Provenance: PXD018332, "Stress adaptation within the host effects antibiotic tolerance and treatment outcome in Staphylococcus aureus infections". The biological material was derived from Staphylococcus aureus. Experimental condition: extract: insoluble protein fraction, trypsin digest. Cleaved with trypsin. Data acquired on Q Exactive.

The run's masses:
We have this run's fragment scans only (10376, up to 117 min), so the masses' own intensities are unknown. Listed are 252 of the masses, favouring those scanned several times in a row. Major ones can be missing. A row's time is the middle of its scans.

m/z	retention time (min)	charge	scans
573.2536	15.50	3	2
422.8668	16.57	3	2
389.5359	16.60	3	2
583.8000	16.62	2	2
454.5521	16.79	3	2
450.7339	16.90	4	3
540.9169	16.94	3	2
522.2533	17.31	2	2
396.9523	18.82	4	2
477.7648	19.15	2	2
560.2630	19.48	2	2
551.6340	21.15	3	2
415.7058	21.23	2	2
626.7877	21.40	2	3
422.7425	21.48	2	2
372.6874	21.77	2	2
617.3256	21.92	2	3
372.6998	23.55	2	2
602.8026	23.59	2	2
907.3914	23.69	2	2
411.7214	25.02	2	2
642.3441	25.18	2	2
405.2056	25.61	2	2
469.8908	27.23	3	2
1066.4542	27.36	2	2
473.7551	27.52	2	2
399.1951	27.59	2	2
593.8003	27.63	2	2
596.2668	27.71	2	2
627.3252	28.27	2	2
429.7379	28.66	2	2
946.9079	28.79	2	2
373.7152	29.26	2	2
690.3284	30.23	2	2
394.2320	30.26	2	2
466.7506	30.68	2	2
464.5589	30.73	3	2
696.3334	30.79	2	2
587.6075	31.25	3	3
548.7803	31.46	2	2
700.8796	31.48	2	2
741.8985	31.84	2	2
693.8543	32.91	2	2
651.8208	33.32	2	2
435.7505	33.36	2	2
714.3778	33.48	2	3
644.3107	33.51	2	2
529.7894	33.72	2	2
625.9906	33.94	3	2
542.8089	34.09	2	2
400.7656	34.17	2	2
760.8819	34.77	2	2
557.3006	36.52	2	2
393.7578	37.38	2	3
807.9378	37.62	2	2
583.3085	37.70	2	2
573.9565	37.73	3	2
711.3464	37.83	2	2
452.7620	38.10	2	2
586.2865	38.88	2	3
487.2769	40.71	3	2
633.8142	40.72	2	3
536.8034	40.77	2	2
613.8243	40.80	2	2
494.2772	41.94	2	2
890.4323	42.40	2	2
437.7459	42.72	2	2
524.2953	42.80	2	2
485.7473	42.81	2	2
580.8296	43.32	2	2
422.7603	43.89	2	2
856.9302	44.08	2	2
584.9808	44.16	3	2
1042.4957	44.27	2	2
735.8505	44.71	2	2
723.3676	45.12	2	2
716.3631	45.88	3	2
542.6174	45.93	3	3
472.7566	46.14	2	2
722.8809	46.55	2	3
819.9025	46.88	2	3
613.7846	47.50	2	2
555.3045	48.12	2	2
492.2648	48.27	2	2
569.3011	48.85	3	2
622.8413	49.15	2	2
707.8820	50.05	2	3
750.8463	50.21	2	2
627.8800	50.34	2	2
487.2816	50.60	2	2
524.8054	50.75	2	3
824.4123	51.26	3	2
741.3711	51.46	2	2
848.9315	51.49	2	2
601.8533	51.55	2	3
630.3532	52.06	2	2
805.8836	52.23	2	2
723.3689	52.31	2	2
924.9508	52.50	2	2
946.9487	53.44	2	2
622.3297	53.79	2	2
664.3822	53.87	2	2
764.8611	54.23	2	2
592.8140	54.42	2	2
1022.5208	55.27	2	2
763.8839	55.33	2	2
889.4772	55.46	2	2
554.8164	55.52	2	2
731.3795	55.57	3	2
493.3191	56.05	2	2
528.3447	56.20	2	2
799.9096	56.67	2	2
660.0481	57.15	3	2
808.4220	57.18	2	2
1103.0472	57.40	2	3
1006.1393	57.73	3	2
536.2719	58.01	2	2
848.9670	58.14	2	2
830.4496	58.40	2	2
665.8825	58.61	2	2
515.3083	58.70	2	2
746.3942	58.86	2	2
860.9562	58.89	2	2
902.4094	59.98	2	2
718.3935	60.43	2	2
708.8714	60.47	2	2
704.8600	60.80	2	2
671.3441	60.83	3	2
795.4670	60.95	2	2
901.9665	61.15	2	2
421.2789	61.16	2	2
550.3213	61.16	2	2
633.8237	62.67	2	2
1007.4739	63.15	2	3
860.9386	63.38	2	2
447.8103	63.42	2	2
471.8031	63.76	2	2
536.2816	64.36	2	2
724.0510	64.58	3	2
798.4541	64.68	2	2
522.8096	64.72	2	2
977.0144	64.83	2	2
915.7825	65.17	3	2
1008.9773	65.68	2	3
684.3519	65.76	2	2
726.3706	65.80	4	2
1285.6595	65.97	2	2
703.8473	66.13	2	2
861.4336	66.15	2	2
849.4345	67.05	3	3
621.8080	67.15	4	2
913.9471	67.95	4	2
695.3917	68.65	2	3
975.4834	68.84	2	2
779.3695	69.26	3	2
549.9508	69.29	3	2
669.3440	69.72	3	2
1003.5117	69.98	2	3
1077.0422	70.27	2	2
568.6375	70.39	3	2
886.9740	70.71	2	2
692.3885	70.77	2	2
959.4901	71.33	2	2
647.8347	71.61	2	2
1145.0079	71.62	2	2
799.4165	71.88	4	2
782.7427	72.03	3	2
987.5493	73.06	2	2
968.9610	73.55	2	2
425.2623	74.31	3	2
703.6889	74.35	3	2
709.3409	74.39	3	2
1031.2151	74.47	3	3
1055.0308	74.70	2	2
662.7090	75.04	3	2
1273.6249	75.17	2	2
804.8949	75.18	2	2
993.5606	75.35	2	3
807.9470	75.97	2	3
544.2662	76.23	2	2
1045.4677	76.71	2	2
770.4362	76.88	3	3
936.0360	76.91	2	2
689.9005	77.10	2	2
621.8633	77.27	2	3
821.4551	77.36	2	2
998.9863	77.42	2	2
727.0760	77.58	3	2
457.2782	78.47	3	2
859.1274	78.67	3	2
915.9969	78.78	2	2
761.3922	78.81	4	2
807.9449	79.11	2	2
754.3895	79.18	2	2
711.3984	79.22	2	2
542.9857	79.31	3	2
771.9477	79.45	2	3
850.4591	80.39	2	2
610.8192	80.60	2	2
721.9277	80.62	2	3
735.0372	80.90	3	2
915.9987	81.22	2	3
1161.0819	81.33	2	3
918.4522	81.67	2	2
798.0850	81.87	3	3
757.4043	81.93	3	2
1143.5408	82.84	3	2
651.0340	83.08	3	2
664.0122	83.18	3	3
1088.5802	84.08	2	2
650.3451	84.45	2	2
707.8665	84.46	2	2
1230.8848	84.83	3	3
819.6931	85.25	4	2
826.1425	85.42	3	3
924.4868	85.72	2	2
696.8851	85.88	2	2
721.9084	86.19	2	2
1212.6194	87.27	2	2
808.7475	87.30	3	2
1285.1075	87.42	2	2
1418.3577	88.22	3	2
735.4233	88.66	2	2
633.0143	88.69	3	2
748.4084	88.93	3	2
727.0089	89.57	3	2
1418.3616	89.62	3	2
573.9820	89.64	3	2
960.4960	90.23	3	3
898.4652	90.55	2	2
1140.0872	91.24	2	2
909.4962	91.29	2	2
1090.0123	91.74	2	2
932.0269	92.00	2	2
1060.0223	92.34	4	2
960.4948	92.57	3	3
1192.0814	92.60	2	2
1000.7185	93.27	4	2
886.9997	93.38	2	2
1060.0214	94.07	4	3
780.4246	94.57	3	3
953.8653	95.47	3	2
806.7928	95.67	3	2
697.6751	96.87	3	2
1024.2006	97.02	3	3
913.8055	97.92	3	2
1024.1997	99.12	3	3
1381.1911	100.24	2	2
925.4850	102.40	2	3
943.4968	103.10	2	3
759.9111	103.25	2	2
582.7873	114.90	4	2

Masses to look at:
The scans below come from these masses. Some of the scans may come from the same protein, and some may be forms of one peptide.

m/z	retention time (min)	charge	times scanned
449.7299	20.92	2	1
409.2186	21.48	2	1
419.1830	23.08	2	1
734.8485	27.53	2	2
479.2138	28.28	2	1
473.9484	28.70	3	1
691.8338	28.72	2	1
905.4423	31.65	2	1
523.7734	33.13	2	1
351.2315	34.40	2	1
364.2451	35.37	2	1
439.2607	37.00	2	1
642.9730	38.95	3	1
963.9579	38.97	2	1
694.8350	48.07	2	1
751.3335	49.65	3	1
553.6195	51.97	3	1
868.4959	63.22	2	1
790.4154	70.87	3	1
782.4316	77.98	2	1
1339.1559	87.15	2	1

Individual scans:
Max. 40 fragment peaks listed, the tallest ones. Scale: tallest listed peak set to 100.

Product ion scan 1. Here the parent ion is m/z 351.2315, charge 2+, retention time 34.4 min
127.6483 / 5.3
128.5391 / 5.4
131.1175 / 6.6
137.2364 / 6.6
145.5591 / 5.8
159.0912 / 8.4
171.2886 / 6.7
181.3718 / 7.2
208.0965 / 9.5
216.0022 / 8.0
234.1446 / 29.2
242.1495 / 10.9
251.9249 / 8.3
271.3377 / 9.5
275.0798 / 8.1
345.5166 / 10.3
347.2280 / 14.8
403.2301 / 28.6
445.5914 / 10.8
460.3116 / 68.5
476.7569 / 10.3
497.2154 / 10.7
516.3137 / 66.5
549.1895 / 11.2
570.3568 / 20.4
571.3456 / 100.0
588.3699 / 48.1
Best candidate: none found

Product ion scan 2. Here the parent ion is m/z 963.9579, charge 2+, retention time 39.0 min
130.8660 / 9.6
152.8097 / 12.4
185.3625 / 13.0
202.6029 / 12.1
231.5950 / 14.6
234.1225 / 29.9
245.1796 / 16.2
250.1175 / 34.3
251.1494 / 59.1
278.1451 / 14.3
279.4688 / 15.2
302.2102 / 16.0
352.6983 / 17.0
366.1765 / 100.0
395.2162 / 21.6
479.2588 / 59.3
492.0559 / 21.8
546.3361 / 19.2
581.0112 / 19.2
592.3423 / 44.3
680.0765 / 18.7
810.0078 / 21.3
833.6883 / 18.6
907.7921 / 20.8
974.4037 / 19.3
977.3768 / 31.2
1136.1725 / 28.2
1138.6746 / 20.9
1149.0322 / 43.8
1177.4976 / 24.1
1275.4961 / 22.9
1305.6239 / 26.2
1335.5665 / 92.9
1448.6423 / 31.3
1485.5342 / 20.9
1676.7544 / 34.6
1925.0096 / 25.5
Best candidate: IHDLISATVENDENNDK (0.90)
Ions assigned: b3 = 366.18, y12 = 1335.57, b4 = 479.26, b2 = 251.15, b5 = 592.34, y15 = 1676.75, y13 = 1448.64, y8 = 977.38, y10 = 1177.50

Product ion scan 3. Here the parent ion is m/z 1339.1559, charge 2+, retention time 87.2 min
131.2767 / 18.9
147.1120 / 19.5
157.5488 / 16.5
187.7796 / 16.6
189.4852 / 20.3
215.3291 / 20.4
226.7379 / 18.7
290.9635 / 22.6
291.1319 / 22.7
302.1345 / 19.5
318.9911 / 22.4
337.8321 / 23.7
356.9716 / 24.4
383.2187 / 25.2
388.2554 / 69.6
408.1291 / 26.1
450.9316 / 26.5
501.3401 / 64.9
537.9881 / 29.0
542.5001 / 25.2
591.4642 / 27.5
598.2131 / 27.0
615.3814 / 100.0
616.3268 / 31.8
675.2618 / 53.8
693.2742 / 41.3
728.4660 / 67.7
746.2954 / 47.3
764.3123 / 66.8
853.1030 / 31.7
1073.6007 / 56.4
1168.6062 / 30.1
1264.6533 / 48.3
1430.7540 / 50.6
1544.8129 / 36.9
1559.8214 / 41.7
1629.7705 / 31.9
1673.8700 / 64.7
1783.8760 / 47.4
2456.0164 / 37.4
Best candidate: AFETEDAIQNGADEIDMVINIGALK (0.90)
Ions assigned: y6 = 615.38, y4 = 388.26, y7 = 728.47, b7 = 764.31, y5 = 501.34, y10 = 1073.60, b6-H2O = 675.26, y13 = 1430.75, y17-NH3 = 1783.88, b7-H2O = 746.30, b6 = 693.27, y1 = 147.11

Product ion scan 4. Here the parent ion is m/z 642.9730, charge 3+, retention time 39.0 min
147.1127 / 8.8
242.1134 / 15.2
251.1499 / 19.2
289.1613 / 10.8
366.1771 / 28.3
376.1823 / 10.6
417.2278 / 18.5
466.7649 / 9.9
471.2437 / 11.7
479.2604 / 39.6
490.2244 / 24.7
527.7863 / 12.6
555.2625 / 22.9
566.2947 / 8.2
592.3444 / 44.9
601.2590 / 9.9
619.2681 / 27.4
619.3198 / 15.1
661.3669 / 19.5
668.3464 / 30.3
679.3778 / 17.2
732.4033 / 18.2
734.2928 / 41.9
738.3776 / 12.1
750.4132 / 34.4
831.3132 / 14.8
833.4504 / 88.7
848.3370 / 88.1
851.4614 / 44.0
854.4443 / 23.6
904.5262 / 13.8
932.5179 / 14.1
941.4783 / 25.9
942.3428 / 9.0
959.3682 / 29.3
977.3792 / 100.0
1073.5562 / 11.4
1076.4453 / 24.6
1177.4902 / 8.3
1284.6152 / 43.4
Same neutral mass as scan 2, at another charge and at about the same time. Recurring here: that scan's b2, b3, b4, b5, y8 and y10.
Best candidate: IHDLISATVENDENNDK (0.99)
Ions assigned: y8 = 977.38, b8-H2O = 833.45, y7 = 848.34, b5 = 592.34, b8 = 851.46, y6 = 734.29, b4 = 479.26, b7 = 750.41, y8-H2O = 959.37, b3 = 366.18, y5 = 619.27, y4 = 490.22, y9 = 1076.45, b6-H2O = 661.37, b2 = 251.15, b8-H2O++ = 417.23, b7-H2O = 732.40, b6 = 679.38, y7-NH3 = 831.31, b9-H2O = 932.52, y3 = 376.18, b9-H2O++ = 466.76, y5-H2O = 601.26, y1 = 147.11, y10 = 1177.49
Looks chimeric with: DDLSSVLHENR (2+), giving y2 = 289.16, y4 = 555.26, y5 = 668.35, y7 = 854.44, y8 = 941.48

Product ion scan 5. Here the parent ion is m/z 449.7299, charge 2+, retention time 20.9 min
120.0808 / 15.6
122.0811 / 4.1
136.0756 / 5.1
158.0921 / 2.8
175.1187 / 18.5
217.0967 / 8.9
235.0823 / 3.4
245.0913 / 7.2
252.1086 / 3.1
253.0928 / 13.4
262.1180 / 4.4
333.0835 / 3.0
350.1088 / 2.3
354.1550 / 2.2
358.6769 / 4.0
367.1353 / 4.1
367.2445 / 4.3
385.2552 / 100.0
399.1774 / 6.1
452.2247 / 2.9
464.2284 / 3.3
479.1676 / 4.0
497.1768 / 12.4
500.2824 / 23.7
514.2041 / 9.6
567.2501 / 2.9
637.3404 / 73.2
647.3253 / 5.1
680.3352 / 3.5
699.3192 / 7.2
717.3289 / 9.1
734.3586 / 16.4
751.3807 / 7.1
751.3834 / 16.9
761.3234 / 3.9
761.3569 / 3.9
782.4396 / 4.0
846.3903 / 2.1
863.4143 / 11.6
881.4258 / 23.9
Best candidate: FNHDPLR (0.99)
Ions assigned: y3 = 385.26, y5 = 637.34, y4 = 500.28, y1 = 175.12, y6 = 751.38, y6-NH3 = 734.36, immonium F = 120.08, internal HD = 253.09, b4-NH3 = 497.18, b4 = 514.20, b2-NH3 = 245.09, b3 = 399.18, b2 = 262.12, y3-H2O = 367.24, internal NHD = 367.14, internal NH = 252.11, y1-NH3 = 158.09

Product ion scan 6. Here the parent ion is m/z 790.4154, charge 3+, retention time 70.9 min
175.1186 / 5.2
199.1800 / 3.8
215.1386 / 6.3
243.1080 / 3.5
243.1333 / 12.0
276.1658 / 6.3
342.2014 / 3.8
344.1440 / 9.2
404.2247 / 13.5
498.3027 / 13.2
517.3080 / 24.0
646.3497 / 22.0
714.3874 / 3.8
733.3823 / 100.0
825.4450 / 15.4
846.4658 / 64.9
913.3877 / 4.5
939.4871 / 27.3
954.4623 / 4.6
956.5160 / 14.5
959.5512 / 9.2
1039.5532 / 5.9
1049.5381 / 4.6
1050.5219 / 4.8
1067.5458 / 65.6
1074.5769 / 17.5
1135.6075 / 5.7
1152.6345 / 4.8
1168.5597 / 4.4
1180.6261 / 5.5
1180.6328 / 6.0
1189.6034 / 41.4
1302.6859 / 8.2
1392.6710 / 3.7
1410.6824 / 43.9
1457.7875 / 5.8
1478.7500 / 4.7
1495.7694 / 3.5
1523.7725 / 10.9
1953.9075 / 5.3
Best candidate: IEVRPTENQIDDLLSEIQTR (0.99)
Ions assigned: y6 = 733.38, b9 = 1067.55, y7 = 846.47, b12 = 1410.68, y10 = 1189.60, b8 = 939.49, y4 = 517.31, y5 = 646.35, y9 = 1074.58, b7 = 825.45, y3 = 404.22, b4 = 498.30, b2 = 243.13, b13 = 1523.77, y8 = 959.55, internal IDD = 344.14, y11 = 1302.69, y2 = 276.17, a2 = 215.14, b10 = 1180.63, a9 = 1039.55, y1 = 175.12, b9-NH3 = 1050.52, a10 = 1152.63, b9-H2O = 1049.54, b3 = 342.20, b12-H2O = 1392.67, a13 = 1495.77, internal NQ = 243.11

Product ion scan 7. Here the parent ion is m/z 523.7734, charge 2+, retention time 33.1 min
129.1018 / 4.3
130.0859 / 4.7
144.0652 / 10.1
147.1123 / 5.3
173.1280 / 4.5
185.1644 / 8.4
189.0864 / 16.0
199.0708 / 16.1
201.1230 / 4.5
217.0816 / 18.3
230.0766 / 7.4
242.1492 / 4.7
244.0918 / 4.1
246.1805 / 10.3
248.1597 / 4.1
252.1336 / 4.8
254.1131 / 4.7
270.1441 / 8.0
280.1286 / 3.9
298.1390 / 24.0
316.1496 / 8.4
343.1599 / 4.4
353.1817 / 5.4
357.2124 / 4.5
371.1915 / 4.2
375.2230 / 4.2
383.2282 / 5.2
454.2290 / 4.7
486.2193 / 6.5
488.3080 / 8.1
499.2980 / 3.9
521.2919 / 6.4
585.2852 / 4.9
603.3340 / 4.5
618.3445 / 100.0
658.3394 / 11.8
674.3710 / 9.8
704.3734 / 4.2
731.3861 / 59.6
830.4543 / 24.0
Best candidate: DTVGADIEVK (0.99)
Ions assigned: y7 = 731.39, b3-H2O = 298.14, y8 = 830.45, b2 = 217.08, b2-H2O = 199.07, a2 = 189.09, y2 = 246.18, y6 = 674.37, b3 = 316.15, y4 = 488.31, y1 = 147.11, y1-NH3 = 130.09, y3-H2O = 357.21, internal TV-CO = 173.13, internal TV = 201.12, y5 = 603.33, internal VGAD = 343.16, y1-H2O = 129.10, y3 = 375.22, internal GAD = 244.09

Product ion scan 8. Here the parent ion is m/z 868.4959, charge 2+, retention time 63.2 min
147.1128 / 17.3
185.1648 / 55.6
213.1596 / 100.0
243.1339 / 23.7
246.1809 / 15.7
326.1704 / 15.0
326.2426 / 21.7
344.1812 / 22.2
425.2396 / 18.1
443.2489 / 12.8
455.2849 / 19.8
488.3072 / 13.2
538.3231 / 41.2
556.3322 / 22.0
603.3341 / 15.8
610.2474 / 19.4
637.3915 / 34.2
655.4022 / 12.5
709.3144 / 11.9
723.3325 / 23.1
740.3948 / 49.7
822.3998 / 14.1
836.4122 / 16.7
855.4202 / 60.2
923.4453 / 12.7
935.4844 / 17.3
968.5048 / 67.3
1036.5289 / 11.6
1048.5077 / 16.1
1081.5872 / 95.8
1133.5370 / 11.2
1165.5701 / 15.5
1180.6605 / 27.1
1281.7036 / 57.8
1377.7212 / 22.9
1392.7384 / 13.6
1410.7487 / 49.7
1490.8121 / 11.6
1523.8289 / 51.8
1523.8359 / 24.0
Best candidate: VIIETVLLDHDEIVK (0.99)
Ions assigned: b2 = 213.16, y9 = 1081.59, y8 = 968.50, y7 = 855.42, y11 = 1281.70, a2 = 185.16, y13 = 1523.83, y12 = 1410.75, y6 = 740.39, b5-H2O = 538.32, b6-H2O = 637.39, y10 = 1180.66, internal IE = 243.13, b12 = 1377.72, internal IET = 344.18, b5 = 556.33, b3 = 326.24, b4 = 455.28, y1 = 147.11, y5 = 603.33, y2 = 246.18, internal IET-H2O = 326.17, y12-H2O = 1392.74, y4 = 488.31, internal IETV = 443.25, b6 = 655.40, b13 = 1490.81

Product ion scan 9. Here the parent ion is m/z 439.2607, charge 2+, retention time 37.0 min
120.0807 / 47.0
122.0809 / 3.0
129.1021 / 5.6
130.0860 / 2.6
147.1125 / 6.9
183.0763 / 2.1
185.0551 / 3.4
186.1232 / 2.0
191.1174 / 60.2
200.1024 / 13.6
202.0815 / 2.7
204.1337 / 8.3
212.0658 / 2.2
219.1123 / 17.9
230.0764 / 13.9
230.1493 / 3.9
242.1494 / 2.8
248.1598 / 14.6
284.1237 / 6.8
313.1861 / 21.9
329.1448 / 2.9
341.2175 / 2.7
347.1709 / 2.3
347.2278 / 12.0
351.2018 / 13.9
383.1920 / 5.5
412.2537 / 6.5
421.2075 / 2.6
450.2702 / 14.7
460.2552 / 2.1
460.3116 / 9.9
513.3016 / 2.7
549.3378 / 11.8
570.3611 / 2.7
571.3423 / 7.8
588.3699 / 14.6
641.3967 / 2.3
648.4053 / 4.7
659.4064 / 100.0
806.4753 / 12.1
Best candidate: AFAQLVTK (0.99)
Ions assigned: y6 = 659.41, a2 = 191.12, immonium F = 120.08, internal AQL = 313.19, b2 = 219.11, y5 = 588.37, y2 = 248.16, internal AQ = 200.10, y7 = 806.48, y3 = 347.23, y4 = 460.31, y5-NH3 = 571.34, y1 = 147.11, internal AQLV = 412.25, y1-H2O = 129.10, y2-H2O = 230.15, internal QL = 242.15, internal QLV = 341.22, y5-H2O = 570.36, y1-NH3 = 130.09, y6-H2O = 641.40, internal FAQ = 347.17, internal FAQL = 460.26

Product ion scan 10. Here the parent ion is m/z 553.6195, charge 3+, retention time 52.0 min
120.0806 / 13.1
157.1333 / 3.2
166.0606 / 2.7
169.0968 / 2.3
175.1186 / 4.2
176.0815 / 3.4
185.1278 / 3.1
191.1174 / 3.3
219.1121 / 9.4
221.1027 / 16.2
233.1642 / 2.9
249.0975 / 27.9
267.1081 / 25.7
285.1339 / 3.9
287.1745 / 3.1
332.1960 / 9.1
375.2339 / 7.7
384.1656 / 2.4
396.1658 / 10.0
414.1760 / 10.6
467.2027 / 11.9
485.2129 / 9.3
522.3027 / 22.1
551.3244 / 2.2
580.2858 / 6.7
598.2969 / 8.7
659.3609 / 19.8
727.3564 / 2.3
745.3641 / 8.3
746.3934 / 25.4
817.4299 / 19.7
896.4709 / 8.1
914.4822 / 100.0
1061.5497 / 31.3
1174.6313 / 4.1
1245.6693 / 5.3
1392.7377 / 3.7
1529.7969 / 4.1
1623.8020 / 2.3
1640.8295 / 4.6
Best candidate: EHFAIFPASHFVTR (0.99)
Ions assigned: y8 = 914.48, y9 = 1061.55, b2-H2O = 249.10, b2 = 267.11, y6 = 746.39, y4 = 522.30, y5 = 659.36, y7 = 817.43, immonium F = 120.08, b4-H2O = 467.20, b3 = 414.18, b3-H2O = 396.17, internal FA = 219.11, b4 = 485.21, internal FAI = 332.20, b5 = 598.30, b6 = 745.36, y8-H2O = 896.47, y3 = 375.23, b5-H2O = 580.29, y11 = 1245.67, y1 = 175.12, y13 = 1529.80, y10 = 1174.63, internal HF = 285.13, y12 = 1392.74, internal FA-CO = 191.12, internal AI-CO = 157.13, internal AI = 185.13, b6-H2O = 727.36, internal PA = 169.10

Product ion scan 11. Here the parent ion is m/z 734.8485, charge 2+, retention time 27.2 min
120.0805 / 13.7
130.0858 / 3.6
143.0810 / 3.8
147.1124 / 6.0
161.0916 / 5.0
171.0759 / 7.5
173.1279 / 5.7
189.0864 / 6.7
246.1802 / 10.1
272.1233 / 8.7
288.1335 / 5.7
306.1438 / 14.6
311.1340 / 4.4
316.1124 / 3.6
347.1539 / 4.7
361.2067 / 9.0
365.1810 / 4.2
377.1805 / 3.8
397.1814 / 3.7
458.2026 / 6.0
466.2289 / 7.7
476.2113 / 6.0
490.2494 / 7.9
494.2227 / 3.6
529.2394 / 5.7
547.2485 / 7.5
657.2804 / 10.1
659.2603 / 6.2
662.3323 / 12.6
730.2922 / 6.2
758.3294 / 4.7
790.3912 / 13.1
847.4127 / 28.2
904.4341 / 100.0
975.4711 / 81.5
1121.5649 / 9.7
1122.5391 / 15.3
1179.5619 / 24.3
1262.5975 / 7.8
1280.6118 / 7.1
Best candidate: TSTGFAGGGATAEDVK (0.99)
Ions assigned: y10 = 904.43, y11 = 975.47, y9 = 847.41, y13 = 1179.56, y12 = 1122.54, internal TGF = 306.14, immonium F = 120.08, y8 = 790.39, y6 = 662.33, y2 = 246.18, y3 = 361.21, b3-H2O = 272.12, y4 = 490.25, y14-H2O = 1262.60, a5 = 466.23, b6-H2O = 547.25, b2-H2O = 171.08, y14 = 1280.61, b2 = 189.09, b5-H2O = 476.21, y1 = 147.11, internal TGF-H2O = 288.13, a2 = 161.09, b4 = 347.15, internal TGFA = 377.18, y1-NH3 = 130.09, internal AED = 316.11, b5 = 494.22

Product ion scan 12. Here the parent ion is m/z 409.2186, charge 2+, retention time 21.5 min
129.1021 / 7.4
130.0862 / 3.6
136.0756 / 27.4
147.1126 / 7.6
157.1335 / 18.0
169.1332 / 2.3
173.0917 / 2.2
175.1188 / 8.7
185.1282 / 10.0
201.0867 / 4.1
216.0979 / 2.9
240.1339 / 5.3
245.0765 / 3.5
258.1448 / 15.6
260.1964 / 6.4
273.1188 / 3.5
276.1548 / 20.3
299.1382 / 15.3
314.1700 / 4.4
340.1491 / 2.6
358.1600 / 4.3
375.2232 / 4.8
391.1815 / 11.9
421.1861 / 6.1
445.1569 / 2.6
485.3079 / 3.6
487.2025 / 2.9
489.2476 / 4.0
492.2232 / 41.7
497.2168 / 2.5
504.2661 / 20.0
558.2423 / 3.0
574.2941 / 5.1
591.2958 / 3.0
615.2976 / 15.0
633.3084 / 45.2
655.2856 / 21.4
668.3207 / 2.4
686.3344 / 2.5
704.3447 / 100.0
Best candidate: IAELDEK (0.85) or another sequence or form (0.15)
Ions assigned: y6 = 704.34, y5 = 633.31, y2 = 276.15, y4 = 504.27, a2 = 157.13, y2-H2O = 258.14, y5-H2O = 615.30, y3 = 391.18, b2 = 185.13, y1 = 147.11, y1-H2O = 129.10, b3 = 314.17, internal ELD = 358.16, internal AE = 201.09, y1-NH3 = 130.09, internal DE = 245.08, internal ELDE = 487.20, internal ELD-H2O = 340.15, y6-H2O = 686.33, internal AE-CO = 173.09

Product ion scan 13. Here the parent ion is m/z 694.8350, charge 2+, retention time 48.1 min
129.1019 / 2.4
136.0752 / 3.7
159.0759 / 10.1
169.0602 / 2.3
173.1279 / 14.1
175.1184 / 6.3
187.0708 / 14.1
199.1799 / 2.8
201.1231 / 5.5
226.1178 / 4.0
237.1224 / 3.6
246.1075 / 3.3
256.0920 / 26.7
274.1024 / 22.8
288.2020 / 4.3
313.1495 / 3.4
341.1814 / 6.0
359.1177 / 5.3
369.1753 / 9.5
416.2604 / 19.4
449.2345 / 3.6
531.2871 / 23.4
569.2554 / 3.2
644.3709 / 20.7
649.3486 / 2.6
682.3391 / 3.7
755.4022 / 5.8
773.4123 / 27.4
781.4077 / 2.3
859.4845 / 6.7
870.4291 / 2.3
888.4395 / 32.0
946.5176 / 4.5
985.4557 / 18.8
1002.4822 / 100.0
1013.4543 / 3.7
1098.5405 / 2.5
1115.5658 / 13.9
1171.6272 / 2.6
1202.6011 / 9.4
Best candidate: DASINDEIDQLR (0.99)
Ions assigned: y8 = 1002.48, y7 = 888.44, y6 = 773.41, b3-H2O = 256.09, y4 = 531.29, b3 = 274.10, y5 = 644.37, y3 = 416.26, y8-NH3 = 985.46, internal SI-CO = 173.13, b2 = 187.07, y9 = 1115.57, a2 = 159.08, b4-H2O = 369.18, y10 = 1202.60, y1 = 175.12, y6-H2O = 755.40, internal SI = 201.12, internal NDE = 359.12, y2 = 288.20, a3 = 246.11, y9-NH3 = 1098.54, y7-H2O = 870.43, b2-H2O = 169.06

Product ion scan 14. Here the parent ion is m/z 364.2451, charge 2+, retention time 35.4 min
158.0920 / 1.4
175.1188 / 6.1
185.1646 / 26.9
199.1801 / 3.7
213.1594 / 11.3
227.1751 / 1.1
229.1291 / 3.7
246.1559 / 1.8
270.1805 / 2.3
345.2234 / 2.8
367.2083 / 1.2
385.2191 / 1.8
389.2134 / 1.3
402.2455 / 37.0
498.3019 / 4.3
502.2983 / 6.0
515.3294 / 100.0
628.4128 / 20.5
Best candidate: VLLGVAR (0.99)
Ions assigned: y5 = 515.33, y4 = 402.25, a2 = 185.16, y6 = 628.41, b2 = 213.16, y1 = 175.12, y5-NH3 = 498.30, internal LL-CO = 199.18, y2-NH3 = 229.13, y3 = 345.22, internal LGV = 270.18, y4-NH3 = 385.22, y2 = 246.16, y1-NH3 = 158.09, internal LL = 227.18

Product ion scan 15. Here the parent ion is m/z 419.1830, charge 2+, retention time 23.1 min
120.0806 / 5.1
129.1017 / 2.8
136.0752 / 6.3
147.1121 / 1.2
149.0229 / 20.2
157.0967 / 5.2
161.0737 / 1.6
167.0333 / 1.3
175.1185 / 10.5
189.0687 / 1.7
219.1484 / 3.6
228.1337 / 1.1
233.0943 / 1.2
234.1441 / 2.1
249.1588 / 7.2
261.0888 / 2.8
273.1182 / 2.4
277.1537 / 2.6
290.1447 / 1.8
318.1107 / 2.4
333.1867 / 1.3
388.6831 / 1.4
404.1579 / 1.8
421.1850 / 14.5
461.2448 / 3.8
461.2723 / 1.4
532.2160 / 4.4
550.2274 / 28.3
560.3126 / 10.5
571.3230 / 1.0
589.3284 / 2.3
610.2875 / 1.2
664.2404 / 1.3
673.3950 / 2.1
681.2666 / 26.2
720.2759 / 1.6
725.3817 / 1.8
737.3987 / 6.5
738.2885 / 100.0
Best candidate: VGMEMDR (0.99)
Ions assigned: y6 = 738.29, y4 = 550.23, y5 = 681.27, y3 = 421.19, y1 = 175.12, b2 = 157.10, y4-H2O = 532.22, internal ME = 261.09, a2 = 129.10, internal GME = 318.11, y2-NH3 = 273.12, y3-NH3 = 404.16, y2 = 290.14, internal GM = 189.07, y6-H2O = 720.28, internal GM-CO = 161.07, y5-NH3 = 664.24, internal ME-CO = 233.09

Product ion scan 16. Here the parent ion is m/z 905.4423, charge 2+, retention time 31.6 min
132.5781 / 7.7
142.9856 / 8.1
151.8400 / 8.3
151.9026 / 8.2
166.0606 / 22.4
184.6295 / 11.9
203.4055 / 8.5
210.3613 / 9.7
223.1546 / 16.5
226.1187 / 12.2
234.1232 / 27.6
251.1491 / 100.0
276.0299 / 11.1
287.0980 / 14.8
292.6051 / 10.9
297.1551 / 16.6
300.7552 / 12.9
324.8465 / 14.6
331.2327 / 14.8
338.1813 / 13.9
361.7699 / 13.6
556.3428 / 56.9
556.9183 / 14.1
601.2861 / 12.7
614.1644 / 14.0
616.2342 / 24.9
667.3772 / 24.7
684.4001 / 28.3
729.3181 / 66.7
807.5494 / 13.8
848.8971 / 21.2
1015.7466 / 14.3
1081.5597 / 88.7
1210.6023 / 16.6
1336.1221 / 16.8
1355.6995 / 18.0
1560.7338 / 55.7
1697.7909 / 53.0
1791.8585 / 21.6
Best candidate: IHSDFEPQGDQPQAIK (0.99)
Ions assigned: b2 = 251.15, y10 = 1081.56, b6 = 729.32, y5 = 556.34, y6 = 684.40, y6-NH3 = 667.38, y15++ = 848.90, internal PQA = 297.16, y11 = 1210.60, a2 = 223.15, y3 = 331.23, b3 = 338.18, internal PQ = 226.12

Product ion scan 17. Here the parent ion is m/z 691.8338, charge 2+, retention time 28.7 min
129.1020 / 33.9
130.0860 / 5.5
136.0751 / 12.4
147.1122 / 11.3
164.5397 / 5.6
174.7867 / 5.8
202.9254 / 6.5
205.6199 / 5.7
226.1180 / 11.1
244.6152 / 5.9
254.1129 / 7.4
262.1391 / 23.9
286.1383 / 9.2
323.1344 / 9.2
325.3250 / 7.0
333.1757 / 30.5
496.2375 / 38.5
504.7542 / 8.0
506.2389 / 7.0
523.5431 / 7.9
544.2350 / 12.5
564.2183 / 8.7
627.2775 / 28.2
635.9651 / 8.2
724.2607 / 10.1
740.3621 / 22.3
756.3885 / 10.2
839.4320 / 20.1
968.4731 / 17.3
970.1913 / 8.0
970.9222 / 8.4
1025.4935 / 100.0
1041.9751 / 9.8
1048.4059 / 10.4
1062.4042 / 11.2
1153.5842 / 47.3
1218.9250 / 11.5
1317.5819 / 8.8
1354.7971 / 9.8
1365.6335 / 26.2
Best candidate: NDKGEVIMYADK (0.99)
Ions assigned: y9 = 1025.49, y10 = 1153.58, y4 = 496.24, y1-H2O = 129.10, y3 = 333.18, y5 = 627.28, y2 = 262.14, y6 = 740.36, y7 = 839.43, y8 = 968.47, b5 = 544.24, immonium Y = 136.08, y1 = 147.11, b7 = 756.39, internal GEV = 286.14, y1-NH3 = 130.09

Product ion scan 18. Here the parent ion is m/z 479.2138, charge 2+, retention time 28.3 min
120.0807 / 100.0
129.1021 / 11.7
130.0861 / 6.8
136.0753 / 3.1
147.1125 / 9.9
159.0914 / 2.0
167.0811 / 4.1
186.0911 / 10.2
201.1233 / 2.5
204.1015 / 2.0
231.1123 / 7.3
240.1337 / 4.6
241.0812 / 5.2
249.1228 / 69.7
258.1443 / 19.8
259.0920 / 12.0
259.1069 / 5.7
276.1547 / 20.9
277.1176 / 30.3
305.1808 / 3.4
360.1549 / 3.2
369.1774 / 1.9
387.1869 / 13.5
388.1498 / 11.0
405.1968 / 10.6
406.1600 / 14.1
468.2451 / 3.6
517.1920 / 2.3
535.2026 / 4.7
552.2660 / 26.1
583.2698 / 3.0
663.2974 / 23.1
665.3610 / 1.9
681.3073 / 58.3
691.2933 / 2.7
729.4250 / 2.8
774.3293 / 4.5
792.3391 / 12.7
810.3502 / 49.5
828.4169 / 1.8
Best candidate: FEEFEEK (0.99)
Ions assigned: immonium F = 120.08, a2 = 249.12, y5 = 681.31, y6 = 810.35, b2 = 277.12, y4 = 552.27, y5-H2O = 663.30, y2 = 276.15, y2-H2O = 258.14, b3 = 406.16, y3-H2O = 387.19, y6-H2O = 792.34, internal EE = 259.09, y1-H2O = 129.10, b3-H2O = 388.15, y3 = 405.20, y1 = 147.11, y1-NH3 = 130.09, b2-H2O = 259.11, internal EE-H2O = 241.08, internal EEFE = 535.20

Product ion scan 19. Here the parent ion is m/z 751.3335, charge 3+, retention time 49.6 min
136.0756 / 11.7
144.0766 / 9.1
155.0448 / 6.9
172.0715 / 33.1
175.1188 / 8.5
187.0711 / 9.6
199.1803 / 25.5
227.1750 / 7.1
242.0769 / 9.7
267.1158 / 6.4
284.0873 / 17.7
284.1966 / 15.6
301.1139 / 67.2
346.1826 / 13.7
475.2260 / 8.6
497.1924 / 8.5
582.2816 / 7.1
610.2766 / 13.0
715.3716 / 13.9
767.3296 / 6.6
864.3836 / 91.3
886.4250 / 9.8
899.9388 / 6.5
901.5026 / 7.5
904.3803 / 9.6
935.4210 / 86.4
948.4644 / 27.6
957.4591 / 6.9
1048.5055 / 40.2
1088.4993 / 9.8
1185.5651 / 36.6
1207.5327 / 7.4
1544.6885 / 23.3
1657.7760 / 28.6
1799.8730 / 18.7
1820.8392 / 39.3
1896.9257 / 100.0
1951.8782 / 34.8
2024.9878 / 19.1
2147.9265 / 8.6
Best candidate: NGEMYLNNMHIAPYEEGNR (0.99)
Ions assigned: y7 = 864.38, y8 = 935.42, b3 = 301.11, y9 = 1048.51, y15 = 1820.84, y10 = 1185.57, y16 = 1951.88, b2 = 172.07, y14 = 1657.78, y13 = 1544.69, b3-NH3 = 284.09, y3 = 346.18, immonium Y = 136.08, internal GE = 187.07, a2 = 144.08, y4 = 475.23, y1 = 175.12, internal NNMH = 497.19, b2-NH3 = 155.04, y6 = 767.33

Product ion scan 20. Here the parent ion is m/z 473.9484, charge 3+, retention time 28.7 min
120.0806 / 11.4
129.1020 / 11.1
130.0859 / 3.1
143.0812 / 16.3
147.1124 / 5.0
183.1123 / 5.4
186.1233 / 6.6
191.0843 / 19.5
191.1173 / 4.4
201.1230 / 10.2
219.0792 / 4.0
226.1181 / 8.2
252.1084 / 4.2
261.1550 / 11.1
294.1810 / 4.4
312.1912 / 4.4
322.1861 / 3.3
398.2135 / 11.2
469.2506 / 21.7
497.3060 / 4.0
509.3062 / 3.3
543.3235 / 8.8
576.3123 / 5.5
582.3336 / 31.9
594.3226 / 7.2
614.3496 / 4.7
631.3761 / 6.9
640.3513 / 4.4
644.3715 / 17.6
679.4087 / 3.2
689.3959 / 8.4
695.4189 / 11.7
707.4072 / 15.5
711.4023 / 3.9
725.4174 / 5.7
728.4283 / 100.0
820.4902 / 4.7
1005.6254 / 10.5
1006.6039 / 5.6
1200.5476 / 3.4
Best candidate: EVGKPTLIIAHNK (0.99)
Ions assigned: y5 = 582.33, y4 = 469.25, b7-H2O = 707.41, y6 = 695.42, y3 = 398.21, y1-H2O = 129.10, y2 = 261.16, a2 = 201.12, b6-H2O = 594.32, b7 = 725.42, y9 = 1006.60, y1 = 147.11, b8-H2O = 820.49, internal PTL-H2O = 294.18, internal PTL = 312.19, internal IAH = 322.19, y1-NH3 = 130.09

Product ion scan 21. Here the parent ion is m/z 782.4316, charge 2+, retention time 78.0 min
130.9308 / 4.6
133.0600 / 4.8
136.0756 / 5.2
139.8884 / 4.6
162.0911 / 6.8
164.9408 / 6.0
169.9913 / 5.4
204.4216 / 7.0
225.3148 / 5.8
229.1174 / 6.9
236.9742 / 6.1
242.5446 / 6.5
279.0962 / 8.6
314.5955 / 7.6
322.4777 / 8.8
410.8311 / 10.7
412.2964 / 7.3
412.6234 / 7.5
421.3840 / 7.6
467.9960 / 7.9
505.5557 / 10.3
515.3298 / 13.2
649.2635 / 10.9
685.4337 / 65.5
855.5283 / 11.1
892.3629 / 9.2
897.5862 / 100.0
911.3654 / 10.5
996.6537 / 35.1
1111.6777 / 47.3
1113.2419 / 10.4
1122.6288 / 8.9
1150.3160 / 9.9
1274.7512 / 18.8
Best candidate: MGTYDVIVGINLLR (0.90)
Ions assigned: y8 = 897.59, y6 = 685.43, y10 = 1111.68, y9 = 996.65, y11 = 1274.75, y4 = 515.33, b6-H2O = 649.26, internal YD = 279.10, immonium Y = 136.08

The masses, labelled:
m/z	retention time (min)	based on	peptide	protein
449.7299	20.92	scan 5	FNHDPLR	smpB
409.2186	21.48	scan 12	IAELDEK	-
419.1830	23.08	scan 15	VGMEMDR	uvrB
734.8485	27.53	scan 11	TSTGFAGGGATAEDVK	deoC1 (or a close relative)
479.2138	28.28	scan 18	FEEFEEK	uvrB
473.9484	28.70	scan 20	EVGKPTLIIAHNK	uvrB
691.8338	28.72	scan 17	NDKGEVIMYADK	uvrB
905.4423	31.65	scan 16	IHSDFEPQGDQPQAIK	uvrB
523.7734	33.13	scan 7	DTVGADIEVK	a variant or close relative of deoC1
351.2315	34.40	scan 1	unknown	-
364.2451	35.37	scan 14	VLLGVAR	smpB
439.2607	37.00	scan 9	AFAQLVTK	rplT
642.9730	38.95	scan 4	IHDLISATVENDENNDK	uvrB
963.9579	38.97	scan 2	IHDLISATVENDENNDK	uvrB
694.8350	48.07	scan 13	DASINDEIDQLR	uvrB
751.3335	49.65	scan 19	NGEMYLNNMHIAPYEEGNR	smpB
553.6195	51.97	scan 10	EHFAIFPASHFVTR	uvrB
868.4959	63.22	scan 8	VIIETVLLDHDEIVK	deoC1 (or a close relative)
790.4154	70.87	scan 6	IEVRPTENQIDDLLSEIQTR	uvrB
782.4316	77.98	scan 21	MGTYDVIVGINLLR	uvrB
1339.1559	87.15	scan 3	AFETEDAIQNGADEIDMVINIGALK	deoC1 (or a close relative)

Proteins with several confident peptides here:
- Scans 2, 4, 6, 10, 13, 15, 16, 17, 18, 20 and 21: 10 peptides of UvrABC system protein B (uvrB, P67424). These scans cover residues 11-26, 59-71, 116-127, 167-173, 243-256, 383-389, 426-445, 497-510, 548-559 and 596-612 of its 663 residues.
- Scans 3, 7, 8 and 11: 4 peptides of Deoxyribose-phosphate aldolase 1 (deoC1, P61108) or of its close relatives.
- Scans 5, 14 and 19: 3 peptides of SsrA-binding protein (smpB, P66862). These scans cover residues 56-81 and 120-126 of its 154 residues.